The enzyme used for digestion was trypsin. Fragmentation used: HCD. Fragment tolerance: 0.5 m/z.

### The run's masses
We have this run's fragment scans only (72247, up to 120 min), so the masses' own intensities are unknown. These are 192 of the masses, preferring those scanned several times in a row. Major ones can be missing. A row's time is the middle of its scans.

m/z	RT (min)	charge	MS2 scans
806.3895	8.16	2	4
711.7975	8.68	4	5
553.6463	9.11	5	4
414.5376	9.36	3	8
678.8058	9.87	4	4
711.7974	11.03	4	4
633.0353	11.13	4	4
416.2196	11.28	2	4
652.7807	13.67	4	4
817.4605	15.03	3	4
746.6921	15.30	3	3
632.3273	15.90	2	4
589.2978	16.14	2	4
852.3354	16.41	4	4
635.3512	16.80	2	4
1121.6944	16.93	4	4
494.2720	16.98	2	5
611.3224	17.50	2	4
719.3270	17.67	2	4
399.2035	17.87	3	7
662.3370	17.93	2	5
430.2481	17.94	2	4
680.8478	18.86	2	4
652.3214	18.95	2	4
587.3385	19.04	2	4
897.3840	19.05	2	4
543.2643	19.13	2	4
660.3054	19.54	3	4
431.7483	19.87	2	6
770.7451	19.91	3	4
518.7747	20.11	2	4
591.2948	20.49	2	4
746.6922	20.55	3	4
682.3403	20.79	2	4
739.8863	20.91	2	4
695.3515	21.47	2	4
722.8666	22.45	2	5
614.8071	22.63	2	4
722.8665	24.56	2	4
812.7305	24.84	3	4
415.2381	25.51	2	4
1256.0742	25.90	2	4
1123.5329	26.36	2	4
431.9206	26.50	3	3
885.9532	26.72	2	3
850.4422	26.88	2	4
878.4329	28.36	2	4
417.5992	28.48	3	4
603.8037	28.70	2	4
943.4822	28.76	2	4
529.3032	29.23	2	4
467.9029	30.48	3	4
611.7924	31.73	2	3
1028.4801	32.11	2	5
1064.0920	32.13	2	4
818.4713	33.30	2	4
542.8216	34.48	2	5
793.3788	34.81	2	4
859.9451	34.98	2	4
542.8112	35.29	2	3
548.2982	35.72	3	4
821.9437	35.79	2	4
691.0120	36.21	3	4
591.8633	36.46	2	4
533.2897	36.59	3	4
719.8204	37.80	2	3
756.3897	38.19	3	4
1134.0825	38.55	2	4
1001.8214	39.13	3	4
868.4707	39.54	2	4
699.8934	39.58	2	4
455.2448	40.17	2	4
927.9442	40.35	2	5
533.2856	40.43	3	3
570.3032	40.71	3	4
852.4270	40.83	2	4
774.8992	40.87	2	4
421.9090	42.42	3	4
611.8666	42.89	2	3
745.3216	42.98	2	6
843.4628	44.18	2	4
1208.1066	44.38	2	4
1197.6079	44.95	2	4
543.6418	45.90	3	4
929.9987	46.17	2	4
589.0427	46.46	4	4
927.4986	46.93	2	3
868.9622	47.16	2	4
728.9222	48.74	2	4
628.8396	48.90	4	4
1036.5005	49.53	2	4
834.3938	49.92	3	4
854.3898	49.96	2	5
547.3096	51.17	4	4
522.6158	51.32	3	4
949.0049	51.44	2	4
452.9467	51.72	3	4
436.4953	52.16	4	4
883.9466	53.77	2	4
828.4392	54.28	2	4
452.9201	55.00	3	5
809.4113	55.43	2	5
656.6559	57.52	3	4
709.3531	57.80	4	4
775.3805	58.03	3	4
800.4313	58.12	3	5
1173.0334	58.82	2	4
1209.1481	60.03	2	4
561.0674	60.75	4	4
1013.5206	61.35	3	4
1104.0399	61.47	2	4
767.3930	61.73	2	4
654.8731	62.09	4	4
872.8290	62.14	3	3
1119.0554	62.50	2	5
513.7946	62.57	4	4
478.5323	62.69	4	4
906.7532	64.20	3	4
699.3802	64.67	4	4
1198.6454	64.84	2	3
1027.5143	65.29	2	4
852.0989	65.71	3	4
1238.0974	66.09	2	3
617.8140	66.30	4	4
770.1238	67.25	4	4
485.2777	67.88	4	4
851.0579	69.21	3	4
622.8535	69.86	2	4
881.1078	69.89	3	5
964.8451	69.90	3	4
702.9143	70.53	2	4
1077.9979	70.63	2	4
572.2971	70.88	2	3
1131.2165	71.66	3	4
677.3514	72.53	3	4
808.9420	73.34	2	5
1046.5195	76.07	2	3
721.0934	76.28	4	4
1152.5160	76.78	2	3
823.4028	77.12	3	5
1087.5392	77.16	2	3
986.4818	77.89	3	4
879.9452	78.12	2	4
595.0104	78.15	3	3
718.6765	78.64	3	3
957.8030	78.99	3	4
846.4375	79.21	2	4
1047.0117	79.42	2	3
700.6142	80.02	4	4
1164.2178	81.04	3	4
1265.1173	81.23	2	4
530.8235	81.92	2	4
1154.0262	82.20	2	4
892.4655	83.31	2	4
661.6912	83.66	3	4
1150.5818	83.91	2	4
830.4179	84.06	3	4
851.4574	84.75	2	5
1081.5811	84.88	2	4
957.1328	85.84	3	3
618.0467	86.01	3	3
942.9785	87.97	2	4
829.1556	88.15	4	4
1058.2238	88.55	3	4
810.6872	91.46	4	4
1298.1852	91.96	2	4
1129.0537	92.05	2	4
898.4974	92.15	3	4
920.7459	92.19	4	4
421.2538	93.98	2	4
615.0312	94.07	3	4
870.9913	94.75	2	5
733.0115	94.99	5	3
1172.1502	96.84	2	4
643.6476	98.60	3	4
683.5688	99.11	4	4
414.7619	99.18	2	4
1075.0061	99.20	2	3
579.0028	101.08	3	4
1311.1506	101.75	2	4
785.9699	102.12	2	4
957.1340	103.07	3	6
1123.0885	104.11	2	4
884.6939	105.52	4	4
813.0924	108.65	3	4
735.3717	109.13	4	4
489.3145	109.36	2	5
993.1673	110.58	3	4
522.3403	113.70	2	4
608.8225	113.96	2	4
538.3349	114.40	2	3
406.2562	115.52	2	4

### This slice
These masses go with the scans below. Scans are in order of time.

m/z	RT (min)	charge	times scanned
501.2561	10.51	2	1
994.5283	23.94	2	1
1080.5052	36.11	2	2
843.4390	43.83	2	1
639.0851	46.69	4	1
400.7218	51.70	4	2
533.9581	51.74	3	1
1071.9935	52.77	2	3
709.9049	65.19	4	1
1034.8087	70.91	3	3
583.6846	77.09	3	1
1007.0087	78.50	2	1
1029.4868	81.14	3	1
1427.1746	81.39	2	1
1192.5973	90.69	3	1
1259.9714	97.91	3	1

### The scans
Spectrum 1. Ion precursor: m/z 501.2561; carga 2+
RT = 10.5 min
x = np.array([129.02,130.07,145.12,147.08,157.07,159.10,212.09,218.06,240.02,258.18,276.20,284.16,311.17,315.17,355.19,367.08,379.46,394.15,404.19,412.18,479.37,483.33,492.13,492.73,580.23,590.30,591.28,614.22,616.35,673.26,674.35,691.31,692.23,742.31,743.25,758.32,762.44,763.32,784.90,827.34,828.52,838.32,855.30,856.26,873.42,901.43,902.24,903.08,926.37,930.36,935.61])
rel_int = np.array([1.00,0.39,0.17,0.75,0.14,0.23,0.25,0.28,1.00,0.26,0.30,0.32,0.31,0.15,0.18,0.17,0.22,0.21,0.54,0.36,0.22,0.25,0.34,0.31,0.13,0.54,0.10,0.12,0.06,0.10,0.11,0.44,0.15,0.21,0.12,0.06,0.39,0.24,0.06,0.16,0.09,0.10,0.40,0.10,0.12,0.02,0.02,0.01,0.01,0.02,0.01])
Call: (-17.03)-QQATWKEK
Assignment confidence: 99%
Annotation: b2 at 240.02, y1-H2O at 129.02, y1 at 147.08, y3 at 404.19, y4 at 590.30, y5 at 691.31, b7 at 855.30, y6 at 762.44, b4 at 412.18, precursor-H2O 2+ at 492.13, b3 at 311.17, y2 at 276.20, y2-H2O at 258.18, a2 at 212.09, y6 iso1 at 763.32, imm. W at 159.10, b4-H2O at 394.15, a7 at 827.34, y5 iso1 at 692.23, b5-H2O at 580.23, y7-NH3 at 873.42, y5-NH3 at 674.35, y4 iso1 at 591.28, b7 iso1 at 856.26, b7-NH3 at 838.32

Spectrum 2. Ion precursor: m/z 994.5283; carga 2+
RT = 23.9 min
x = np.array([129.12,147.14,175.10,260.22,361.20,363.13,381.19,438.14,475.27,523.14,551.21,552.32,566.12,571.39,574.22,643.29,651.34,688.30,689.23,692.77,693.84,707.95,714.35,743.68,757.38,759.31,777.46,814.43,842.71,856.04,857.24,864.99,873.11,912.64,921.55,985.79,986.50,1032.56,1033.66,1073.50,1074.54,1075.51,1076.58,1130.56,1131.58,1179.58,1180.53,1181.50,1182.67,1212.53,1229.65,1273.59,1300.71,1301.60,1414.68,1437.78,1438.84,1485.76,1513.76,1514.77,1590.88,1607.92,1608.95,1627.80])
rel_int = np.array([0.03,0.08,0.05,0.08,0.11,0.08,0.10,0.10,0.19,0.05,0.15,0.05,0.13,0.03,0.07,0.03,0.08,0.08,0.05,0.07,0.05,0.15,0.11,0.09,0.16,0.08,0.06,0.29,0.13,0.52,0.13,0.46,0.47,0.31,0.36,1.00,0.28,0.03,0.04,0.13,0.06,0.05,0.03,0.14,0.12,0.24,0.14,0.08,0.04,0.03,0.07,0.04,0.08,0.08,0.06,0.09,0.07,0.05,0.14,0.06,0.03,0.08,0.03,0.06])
Call: NEHGLHARPGTMLVNTIK
Assignment confidence: 99%
Annotation: precursor-H2O 2+ at 985.79, b16-H2O 2+ at 856.04, y16 2+ at 873.11, b16 2+ at 864.99, b17 2+ at 921.55, b17-H2O 2+ at 912.64, b15 2+ at 814.43, precursor-NH3 2+ at 986.50, y4 at 475.27, b14 2+ at 757.38, b13 2+ at 707.95, b5 at 551.21, b14 at 1513.76, y10 at 1073.50, y3 at 361.20, b4 at 438.14, b3 at 381.19, y13 at 1437.78, y1 at 147.14, b12 at 1301.60, b7 at 759.31, y15 at 1607.92, b3-H2O at 363.13, b6 at 688.30, y2 at 260.22, y12 at 1300.71, y11 at 1229.65, y5 at 574.22, y13 iso1 at 1438.84, b13 at 1414.68, y10 iso1 at 1074.54, b15 at 1627.80, b14 iso1 at 1514.77, b5 iso1 at 552.32, a5 at 523.14, a14 at 1485.76, a12 at 1273.59, y1-H2O at 129.12, y15 iso1 at 1608.95, y15-NH3 at 1590.88

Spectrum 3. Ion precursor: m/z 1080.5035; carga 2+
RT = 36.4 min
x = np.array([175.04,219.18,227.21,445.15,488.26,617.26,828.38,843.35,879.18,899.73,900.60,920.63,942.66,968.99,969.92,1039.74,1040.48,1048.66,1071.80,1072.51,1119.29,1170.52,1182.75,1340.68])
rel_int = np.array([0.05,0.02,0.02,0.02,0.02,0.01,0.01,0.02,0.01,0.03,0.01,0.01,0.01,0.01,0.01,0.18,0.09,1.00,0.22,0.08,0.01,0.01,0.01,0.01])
Call: QM(+15.99)LQEMGREPTPEELAER
Assignment confidence: 50%
Not ruled out: QMLQEM(+15.99)GREPTPEELAER, 40%
These differ only in where the modification sits.
Annotation, taking the likeliest candidate: y1 at 175.04, y4 at 488.26, y7 at 843.35, y5 at 617.26

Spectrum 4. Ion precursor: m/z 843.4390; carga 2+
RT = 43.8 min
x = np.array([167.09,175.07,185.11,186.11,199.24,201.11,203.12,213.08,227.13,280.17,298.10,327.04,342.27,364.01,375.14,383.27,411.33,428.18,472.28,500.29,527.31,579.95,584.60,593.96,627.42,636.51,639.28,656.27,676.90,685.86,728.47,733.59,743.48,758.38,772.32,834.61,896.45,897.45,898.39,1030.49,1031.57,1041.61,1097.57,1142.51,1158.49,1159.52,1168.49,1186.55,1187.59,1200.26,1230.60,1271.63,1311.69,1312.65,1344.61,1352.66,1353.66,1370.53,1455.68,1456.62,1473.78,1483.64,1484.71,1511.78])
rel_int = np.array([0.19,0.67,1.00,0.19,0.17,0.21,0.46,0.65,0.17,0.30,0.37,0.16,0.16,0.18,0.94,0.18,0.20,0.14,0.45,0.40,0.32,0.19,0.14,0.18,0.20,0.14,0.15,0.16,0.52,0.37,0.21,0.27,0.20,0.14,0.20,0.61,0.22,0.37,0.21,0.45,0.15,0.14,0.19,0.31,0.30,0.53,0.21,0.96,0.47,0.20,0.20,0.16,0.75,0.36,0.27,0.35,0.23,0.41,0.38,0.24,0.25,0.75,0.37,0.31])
Call: VLENAEGDRTTPSIIA
Assignment confidence: 99%
Annotation: a2 at 185.11, b11 at 1186.55, b14 at 1483.64, b2 at 213.08, precursor-H2O 2+ at 834.61, y11 at 1159.52, b11 iso1 at 1187.59, y2 at 203.12, y10 at 1030.49, b13 at 1370.53, y5 at 500.29, y3-H2O at 298.10, b14 iso1 at 1484.71, b13 2+ at 685.86, b5 at 527.31, a11 at 1158.49, y13 at 1344.61, y14 at 1473.78, y14-H2O 2+ at 728.47, b11-H2O at 1168.49, y12 at 1230.60, b11 2+ at 593.96, b6 at 656.27, b3 at 342.27, b6-NH3 at 639.28, y10 iso1 at 1031.57, a4 at 428.18

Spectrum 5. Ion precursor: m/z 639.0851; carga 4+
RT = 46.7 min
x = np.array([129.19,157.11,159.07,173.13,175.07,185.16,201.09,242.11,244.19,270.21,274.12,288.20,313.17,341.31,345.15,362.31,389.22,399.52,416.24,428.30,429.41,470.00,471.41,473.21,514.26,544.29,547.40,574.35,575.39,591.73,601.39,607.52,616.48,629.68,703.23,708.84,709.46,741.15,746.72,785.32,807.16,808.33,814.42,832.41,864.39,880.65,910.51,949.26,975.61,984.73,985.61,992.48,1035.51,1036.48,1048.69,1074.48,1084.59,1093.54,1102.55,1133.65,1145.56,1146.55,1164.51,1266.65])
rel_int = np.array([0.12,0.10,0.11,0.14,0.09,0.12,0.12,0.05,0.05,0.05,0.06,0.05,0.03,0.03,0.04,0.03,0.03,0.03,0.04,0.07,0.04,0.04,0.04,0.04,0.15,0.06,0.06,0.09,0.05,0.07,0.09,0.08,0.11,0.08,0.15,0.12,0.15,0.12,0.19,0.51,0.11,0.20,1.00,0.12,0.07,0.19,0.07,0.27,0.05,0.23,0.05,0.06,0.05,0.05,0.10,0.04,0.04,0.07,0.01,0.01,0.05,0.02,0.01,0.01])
Call: ISDAAQAHFAK(+42.01)LLANQEEGTQIR
Assignment confidence: 80%
Annotation: y22 3+ or y7-H2O at 814.42, y21 3+ at 785.32, y16 2+ at 949.26, y17 2+ at 984.73, y15 2+ at 880.65, y20 3+ at 746.72, y6 at 703.23, a2 at 173.13, b2 at 201.09, y7 at 832.41, y14 2+ at 807.16, y1-H2O at 157.11, y18 2+ at 1048.69, y5 at 574.35, y1 at 175.07, y11 2+ at 629.68, b11 2+ at 591.73, y10 at 1145.56, y17-H2O 2+ at 975.61, y2-H2O at 270.21, b9 2+ at 471.41, y3 at 416.24, y9 at 1074.48, y10 iso1 at 1146.55, b11-H2O at 1164.51

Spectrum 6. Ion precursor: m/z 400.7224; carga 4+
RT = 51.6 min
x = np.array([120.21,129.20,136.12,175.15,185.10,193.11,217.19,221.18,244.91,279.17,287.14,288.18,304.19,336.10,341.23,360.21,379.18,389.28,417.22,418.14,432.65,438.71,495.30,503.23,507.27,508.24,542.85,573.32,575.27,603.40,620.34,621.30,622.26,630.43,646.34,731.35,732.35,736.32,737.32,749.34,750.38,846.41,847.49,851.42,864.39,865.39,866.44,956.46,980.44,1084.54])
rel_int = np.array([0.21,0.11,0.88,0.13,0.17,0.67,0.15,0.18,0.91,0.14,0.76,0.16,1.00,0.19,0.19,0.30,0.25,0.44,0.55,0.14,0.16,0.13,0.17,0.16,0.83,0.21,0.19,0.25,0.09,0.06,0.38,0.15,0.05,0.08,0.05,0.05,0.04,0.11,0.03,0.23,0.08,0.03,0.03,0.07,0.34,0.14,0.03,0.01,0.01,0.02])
Call: FRIVGYDEIFGRK
Assignment confidence: 99%
Annotation: b2 at 304.19, imm. Y at 136.12, y4 at 507.27, b5 2+ or b2-NH3 at 287.14, b3 at 417.22, a3 at 389.28, y5 at 620.34, y7 at 864.39, y3 at 360.21, b5 at 573.32, y6 at 749.34, y4 iso1 at 508.24, y9 2+ at 542.85, y7 2+ at 432.65, y5 iso1 at 621.30, b3 iso1 at 418.14, y7 iso1 at 865.39, b6 at 736.32, y6 iso1 at 750.38, b7 at 851.42, y5-NH3 at 603.40, y6-H2O at 731.35, b6 iso1 at 737.32, y7-H2O at 846.41, y9 at 1084.54, b8 at 980.44

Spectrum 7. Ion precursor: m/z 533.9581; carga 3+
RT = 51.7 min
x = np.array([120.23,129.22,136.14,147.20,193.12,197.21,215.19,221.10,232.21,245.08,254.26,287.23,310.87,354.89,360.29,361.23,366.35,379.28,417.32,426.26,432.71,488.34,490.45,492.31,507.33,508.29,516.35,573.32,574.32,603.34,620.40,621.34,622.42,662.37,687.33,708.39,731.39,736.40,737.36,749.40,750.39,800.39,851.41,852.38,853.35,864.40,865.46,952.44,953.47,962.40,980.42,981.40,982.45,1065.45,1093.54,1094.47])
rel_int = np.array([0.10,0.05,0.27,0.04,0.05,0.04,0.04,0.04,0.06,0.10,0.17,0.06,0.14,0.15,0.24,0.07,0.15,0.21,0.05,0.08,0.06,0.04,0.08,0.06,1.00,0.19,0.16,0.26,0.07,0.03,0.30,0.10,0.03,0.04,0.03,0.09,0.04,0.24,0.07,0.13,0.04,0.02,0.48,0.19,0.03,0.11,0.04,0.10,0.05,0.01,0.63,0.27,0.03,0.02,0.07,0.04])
Same neutral mass as scan 6, at another charge and at about the same time. Shared peaks include that scan's b7, b8, y3, y4, y5, y6, y7 and y7 2+.
Call: FRIVGYDEIFGRK
Assignment confidence: 99%
Annotation: y4 at 507.33, b8 at 980.42, b7 at 851.41, y5 at 620.40, b8 iso1 at 981.40, imm. Y at 136.14, b5 at 573.32, y3 at 360.29, b6 at 736.40, y4 iso1 at 508.29, b7 iso1 at 852.38, y4 2+ at 254.26, b4 at 516.35, y6-H2O 2+ at 366.35, y5 2+ at 310.87, y6 at 749.40, y7 at 864.40, y5 iso1 at 621.34, b7 2+ at 426.26, b6 iso1 at 737.36, b5 iso1 at 574.32, y3 iso1 at 361.23, b9 at 1093.54, y7 2+ at 432.71, y6-H2O at 731.39, y6 iso1 at 750.39, a4 at 488.34, y1 at 147.20, y7 iso1 at 865.46, b9 iso1 at 1094.47, y5-NH3 at 603.34, b8-H2O at 962.40

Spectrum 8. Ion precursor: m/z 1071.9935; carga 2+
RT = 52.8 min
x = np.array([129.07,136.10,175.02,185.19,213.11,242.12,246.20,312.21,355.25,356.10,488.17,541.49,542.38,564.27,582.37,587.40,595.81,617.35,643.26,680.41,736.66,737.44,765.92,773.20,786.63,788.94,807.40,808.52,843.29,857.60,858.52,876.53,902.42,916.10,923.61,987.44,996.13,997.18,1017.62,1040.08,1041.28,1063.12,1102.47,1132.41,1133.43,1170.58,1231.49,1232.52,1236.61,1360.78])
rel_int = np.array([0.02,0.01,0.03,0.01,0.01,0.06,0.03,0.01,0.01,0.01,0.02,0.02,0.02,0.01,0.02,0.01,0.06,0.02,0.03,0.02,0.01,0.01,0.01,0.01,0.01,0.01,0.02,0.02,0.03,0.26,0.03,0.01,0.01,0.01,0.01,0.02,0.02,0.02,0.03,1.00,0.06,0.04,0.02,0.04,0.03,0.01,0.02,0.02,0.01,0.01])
Call: (-17.03)-QMLQEM(+15.99)GREPTPEELAER
Assignment confidence: 80%
Not ruled out: (-17.03)-QM(+15.99)LQEMGREPTPEELAER, 10%
These differ only in where the modification sits.
Annotation, taking the likeliest candidate: precursor-H2O 2+ at 1063.12, y1 at 175.02, y7 at 843.29, y4 at 488.17

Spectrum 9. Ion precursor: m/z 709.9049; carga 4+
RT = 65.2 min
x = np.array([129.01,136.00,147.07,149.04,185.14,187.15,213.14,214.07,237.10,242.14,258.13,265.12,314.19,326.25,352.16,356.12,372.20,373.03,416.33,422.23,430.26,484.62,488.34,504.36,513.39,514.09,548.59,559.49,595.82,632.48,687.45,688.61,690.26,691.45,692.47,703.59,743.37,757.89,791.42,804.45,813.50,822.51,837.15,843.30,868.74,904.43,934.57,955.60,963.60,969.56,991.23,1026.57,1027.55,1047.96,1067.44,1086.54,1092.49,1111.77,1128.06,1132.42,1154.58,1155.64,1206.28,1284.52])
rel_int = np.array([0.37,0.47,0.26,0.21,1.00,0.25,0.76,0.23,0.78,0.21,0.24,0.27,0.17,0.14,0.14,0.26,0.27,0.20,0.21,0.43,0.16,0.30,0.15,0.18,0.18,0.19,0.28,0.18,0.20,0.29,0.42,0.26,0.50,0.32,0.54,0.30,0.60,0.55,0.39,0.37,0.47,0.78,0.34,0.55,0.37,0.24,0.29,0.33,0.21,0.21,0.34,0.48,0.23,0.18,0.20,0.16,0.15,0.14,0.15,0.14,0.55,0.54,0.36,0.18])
Call: IVIVTSGAIAAGREHLGYPELPATIASK as its M+2 isotope
Assignment confidence: 90%
Annotation: a2 at 185.14, b2 at 213.14, y10 at 1026.57, imm. Y at 136.00, y15 2+ at 813.50, y7 at 687.45, y1-H2O at 129.01, y24 3+ or y15-H2O 2+ at 804.45, y25 3+ at 837.15, y19 2+ at 991.23, y18 2+ at 955.60, y1 at 147.07, y10 iso1 at 1027.55, y10 2+ at 514.09, y20 2+ at 1047.96, y22 2+ at 1111.77, b3 at 326.25

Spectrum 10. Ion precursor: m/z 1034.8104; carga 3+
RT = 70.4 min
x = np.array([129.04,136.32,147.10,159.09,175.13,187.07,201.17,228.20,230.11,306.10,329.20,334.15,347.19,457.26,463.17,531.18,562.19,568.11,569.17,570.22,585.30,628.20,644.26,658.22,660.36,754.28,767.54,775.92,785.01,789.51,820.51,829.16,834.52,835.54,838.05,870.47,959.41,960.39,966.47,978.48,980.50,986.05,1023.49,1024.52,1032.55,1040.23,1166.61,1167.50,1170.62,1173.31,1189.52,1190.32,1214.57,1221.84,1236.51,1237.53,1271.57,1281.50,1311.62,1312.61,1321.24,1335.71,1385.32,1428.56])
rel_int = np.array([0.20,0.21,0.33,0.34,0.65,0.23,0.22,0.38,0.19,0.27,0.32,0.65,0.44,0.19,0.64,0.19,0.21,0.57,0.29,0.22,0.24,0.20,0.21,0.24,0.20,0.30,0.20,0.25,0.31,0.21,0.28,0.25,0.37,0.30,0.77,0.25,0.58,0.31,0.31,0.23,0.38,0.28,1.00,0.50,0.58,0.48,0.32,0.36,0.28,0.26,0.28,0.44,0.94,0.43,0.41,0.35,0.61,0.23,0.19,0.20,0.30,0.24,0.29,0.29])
Call: WTDQSGQ(+0.98)DRYTTEVVVNVGGTM(+15.99)QMLGGR
Assignment confidence: 30%
Not ruled out: WTDQSGQDRYTTEVVVNVGGTM(+15.99)QMLGGR as its M+1 isotope, 10%; WTDQSGQDRYTTEVVVN(+0.98)VGGTM(+15.99)QMLGGR, 10%; WTDQSGQDRYTTEVVVN(+0.98)VGGTMQM(+15.99)LGGR, 10%
Annotation, taking the likeliest candidate: y10 at 1023.49, y22 2+ at 1214.57, y1 at 175.13, y10 iso1 at 1024.52, b22 2+ at 1221.84, y12 at 1236.51, y12 iso1 at 1237.53, imm. W at 159.09, y9 at 966.47, y23 3+ at 829.16, y13 at 1335.71, b6-NH3 at 658.22, y6-NH3 at 644.26, y15 2+ at 767.54, b4 at 531.18, a11 at 1311.62

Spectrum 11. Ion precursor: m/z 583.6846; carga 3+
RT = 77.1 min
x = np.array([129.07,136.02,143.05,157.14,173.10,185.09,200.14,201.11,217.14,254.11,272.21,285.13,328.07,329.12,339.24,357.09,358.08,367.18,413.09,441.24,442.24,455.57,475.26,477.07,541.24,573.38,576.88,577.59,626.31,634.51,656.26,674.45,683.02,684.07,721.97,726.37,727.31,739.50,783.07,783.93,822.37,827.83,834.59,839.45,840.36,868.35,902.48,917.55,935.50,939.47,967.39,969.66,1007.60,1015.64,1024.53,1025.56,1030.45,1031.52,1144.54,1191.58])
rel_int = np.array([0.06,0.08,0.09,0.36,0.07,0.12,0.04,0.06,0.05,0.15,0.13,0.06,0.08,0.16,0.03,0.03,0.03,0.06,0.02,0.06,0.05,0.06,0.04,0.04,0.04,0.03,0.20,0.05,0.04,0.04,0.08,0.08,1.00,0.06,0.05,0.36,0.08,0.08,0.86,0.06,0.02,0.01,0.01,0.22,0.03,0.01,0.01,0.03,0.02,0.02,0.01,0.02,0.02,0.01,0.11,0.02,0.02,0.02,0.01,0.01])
Call: AISIPDSLGRLPLGIAR
Assignment confidence: 99%
Annotation: y13 2+ at 683.02, y15 2+ at 783.07, a2 or y1-H2O at 157.14, y16 2+ at 839.45, y11 2+ at 576.88, b3-H2O at 254.11, b3 at 272.21, b2 at 185.09, a7 at 656.26, y7 at 739.50, b4-H2O at 367.18, y6 at 626.31, y12 2+ at 634.51, y9 2+ at 477.07

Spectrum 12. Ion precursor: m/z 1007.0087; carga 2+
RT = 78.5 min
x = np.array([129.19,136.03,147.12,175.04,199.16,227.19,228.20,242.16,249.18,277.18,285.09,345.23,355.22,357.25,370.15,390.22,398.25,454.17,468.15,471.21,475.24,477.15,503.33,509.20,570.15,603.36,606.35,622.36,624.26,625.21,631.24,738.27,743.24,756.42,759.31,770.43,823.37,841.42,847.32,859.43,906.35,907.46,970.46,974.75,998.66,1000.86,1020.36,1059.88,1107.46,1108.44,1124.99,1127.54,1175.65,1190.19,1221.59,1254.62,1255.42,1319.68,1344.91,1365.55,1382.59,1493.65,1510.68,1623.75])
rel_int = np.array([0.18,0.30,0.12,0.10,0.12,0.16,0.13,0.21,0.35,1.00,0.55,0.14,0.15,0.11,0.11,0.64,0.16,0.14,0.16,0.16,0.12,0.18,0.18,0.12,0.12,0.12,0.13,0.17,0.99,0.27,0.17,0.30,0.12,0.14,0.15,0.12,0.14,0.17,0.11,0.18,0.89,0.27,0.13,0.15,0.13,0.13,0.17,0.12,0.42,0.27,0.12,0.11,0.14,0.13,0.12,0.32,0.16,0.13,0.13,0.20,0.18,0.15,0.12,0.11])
Call: YLLLQQFSNPANPEIHE
Assignment confidence: 99%
Annotation: b2 at 277.18, y5 at 624.26, y8 at 906.35, b3 at 390.22, y2 at 285.09, y10 at 1107.46, a2 at 249.18, y11 at 1254.62, y6 at 738.27, y10 iso1 at 1108.44, y8 iso1 at 907.46, y5 iso1 at 625.21, y12-NH3 at 1365.55, y12 at 1382.59, b4 at 503.33, y9 at 1020.36, b5 at 631.24, y3 at 398.25, b6 at 759.31, y13-NH3 at 1493.65, y13 at 1510.68, a4 at 475.24, a5 at 603.36, y4-H2O at 509.20, y14 at 1623.75

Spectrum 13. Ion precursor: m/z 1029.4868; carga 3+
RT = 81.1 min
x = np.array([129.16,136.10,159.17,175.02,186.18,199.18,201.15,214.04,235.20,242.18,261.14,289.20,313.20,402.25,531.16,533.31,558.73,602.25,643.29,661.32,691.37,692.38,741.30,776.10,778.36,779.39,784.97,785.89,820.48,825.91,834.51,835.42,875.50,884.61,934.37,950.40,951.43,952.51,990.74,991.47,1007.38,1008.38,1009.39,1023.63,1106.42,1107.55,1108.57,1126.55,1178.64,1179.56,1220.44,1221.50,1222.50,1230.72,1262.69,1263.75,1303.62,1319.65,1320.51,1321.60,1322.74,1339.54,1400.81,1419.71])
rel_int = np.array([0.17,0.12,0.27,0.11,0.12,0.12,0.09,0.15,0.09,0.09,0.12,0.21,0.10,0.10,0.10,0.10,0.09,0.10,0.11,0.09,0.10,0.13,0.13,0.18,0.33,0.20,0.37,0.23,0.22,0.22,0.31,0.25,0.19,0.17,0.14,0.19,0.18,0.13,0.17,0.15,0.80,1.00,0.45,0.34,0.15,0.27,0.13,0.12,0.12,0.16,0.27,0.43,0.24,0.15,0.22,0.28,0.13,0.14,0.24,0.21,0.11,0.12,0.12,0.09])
Call: WTDQSGQDRYTTEVVVNVGGTMQMLGGR as its M+1 isotope
Assignment confidence: 40%
Not ruled out: WTDQSGQDRYTTEVVVN(+0.98)VGGTMQMLGGR, 20%; WTDQSGQ(+0.98)DRYTTEVVVNVGGTMQMLGGR, 5%
Annotation, taking the likeliest candidate: y10 at 1007.38, b13 2+ at 784.97, b14 2+ at 834.51, y12 at 1220.44, b11-H2O at 1320.51, b11-H2O iso1 at 1321.60, y3 at 289.20, y9 at 950.40, b17 2+ at 990.74, y2-H2O at 214.04, y11 at 1106.42, y13 at 1319.65, imm. Y at 136.10, y6-H2O at 643.29, y1 at 175.02, b4 at 531.16, y4 at 402.25, y5 at 533.31, y6 at 661.32

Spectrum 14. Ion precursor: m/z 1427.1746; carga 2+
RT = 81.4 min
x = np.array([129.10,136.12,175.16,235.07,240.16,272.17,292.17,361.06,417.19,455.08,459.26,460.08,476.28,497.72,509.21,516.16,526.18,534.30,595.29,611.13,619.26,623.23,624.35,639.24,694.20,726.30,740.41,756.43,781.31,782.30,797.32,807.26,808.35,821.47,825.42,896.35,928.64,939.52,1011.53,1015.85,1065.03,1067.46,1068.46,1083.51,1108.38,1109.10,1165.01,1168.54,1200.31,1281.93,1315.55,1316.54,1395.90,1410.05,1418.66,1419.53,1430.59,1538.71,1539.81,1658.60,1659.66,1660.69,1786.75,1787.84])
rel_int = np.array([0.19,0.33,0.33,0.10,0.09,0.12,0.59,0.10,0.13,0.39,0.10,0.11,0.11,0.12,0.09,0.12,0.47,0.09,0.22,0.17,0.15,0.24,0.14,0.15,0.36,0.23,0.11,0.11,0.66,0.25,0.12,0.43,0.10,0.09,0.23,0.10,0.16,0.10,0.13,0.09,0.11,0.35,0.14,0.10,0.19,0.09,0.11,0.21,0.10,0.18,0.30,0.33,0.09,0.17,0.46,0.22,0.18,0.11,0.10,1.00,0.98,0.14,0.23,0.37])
Call: YQYALSVLEKPMDFTGNDTYNLDR
Assignment confidence: 99%
Annotation: y14 at 1658.60, y14 iso1 at 1659.66, y6 at 781.31, b2 at 292.17, b4 at 526.18, b7-H2O at 807.26, b3 at 455.08, y9 or b9 at 1067.46, y1 at 175.16, y11 at 1315.55, y6 iso1 at 782.30, b6 at 726.30, b7 at 825.42, y15 at 1786.75, y10 at 1168.54, y12 at 1430.59, b5 at 639.24, y2-H2O at 272.17, a7 at 797.32, y20 2+ at 1165.01, b13 at 1538.71, y21 2+ at 1200.31, b13 iso1 at 1539.81, y7 at 896.35, b4-NH3 at 509.21

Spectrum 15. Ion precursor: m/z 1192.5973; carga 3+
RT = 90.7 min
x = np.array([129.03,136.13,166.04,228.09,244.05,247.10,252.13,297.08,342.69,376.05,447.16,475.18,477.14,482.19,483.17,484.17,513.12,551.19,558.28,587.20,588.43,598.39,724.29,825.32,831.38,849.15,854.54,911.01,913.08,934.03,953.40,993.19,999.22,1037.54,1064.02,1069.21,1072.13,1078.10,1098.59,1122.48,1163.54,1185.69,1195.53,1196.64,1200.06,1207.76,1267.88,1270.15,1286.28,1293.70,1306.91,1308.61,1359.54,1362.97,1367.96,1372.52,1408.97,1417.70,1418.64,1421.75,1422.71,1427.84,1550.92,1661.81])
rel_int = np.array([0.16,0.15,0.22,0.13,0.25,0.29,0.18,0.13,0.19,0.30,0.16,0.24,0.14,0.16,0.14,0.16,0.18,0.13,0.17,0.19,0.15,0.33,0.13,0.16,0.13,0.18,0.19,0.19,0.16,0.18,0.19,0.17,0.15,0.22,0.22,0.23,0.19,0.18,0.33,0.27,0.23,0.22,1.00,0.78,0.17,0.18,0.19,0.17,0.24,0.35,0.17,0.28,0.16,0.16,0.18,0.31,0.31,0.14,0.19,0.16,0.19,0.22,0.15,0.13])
Call: VM(+15.99)EVTFQGEYPATLVSQGAEIIPSGTEHPVFPK as its M+1 isotope
Assignment confidence: 85%
Not ruled out: VM(+15.99)EVTFQGEYPATLVSQ(+0.98)GAEIIPSGTEHPVFPK, 5%
Deamidation and a 13C precursor both add about 1 Da.
Annotation, taking the likeliest candidate: y11 at 1195.53, y11 iso1 at 1196.64, y10 at 1098.59, y11 2+ at 598.39, b3 at 376.05, b2 at 247.10, y12 at 1308.61, y2 at 244.05, b4 at 475.18, b9 at 1037.54, y5 at 587.20, y24 2+ at 1270.15, b5-H2O at 558.28, a4 at 447.16, y26 2+ at 1362.97, y1-H2O at 129.03, y13 at 1421.75, y29 2+ at 1550.92, imm. Y at 136.13, y16-NH3 at 1661.81, y6 at 724.29

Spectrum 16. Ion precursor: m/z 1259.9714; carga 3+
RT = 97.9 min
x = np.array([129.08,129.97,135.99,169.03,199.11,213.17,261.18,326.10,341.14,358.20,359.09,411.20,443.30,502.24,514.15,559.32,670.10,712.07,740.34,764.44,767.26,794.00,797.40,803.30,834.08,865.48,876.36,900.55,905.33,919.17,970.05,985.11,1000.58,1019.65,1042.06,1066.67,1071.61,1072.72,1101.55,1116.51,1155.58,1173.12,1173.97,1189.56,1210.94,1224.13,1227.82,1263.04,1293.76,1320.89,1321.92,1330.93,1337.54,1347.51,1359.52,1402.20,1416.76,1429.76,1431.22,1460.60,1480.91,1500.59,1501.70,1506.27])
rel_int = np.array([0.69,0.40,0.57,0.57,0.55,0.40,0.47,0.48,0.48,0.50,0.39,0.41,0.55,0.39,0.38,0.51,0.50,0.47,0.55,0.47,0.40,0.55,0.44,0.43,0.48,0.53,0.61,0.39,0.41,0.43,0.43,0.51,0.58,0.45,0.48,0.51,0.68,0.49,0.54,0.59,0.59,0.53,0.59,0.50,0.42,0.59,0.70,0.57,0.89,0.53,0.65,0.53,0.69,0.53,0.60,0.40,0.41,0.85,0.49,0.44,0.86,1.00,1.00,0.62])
Call: unassigned

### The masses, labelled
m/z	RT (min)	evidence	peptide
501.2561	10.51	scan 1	(-17.03)-QQATWKEK
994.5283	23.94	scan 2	NEHGLHARPGTMLVNTIK
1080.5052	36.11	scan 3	QM(+15.99)LQEMGREPTPEELAER (site uncertain)
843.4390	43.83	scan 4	VLENAEGDRTTPSIIA
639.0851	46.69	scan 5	ISDAAQAHFAK(+42.01)LLANQEEGTQIR (uncertain)
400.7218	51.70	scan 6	FRIVGYDEIFGRK
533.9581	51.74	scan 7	FRIVGYDEIFGRK
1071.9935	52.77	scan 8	(-17.03)-QMLQEM(+15.99)GREPTPEELAER (site uncertain)
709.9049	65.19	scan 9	IVIVTSGAIAAGREHLGYPELPATIASK as its M+2 isotope
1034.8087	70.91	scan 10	WTDQSGQ(+0.98)DRYTTEVVVNVGGTM(+15.99)QMLGGR (only a guess)
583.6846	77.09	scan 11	AISIPDSLGRLPLGIAR
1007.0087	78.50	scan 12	YLLLQQFSNPANPEIHE
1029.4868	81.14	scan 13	WTDQSGQDRYTTEVVVNVGGTMQMLGGR as its M+1 isotope (only a guess)
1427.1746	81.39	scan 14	YQYALSVLEKPMDFTGNDTYNLDR
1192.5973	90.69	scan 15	VM(+15.99)EVTFQGEYPATLVSQGAEIIPSGTEHPVFPK as its M+1 isotope
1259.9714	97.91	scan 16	unknown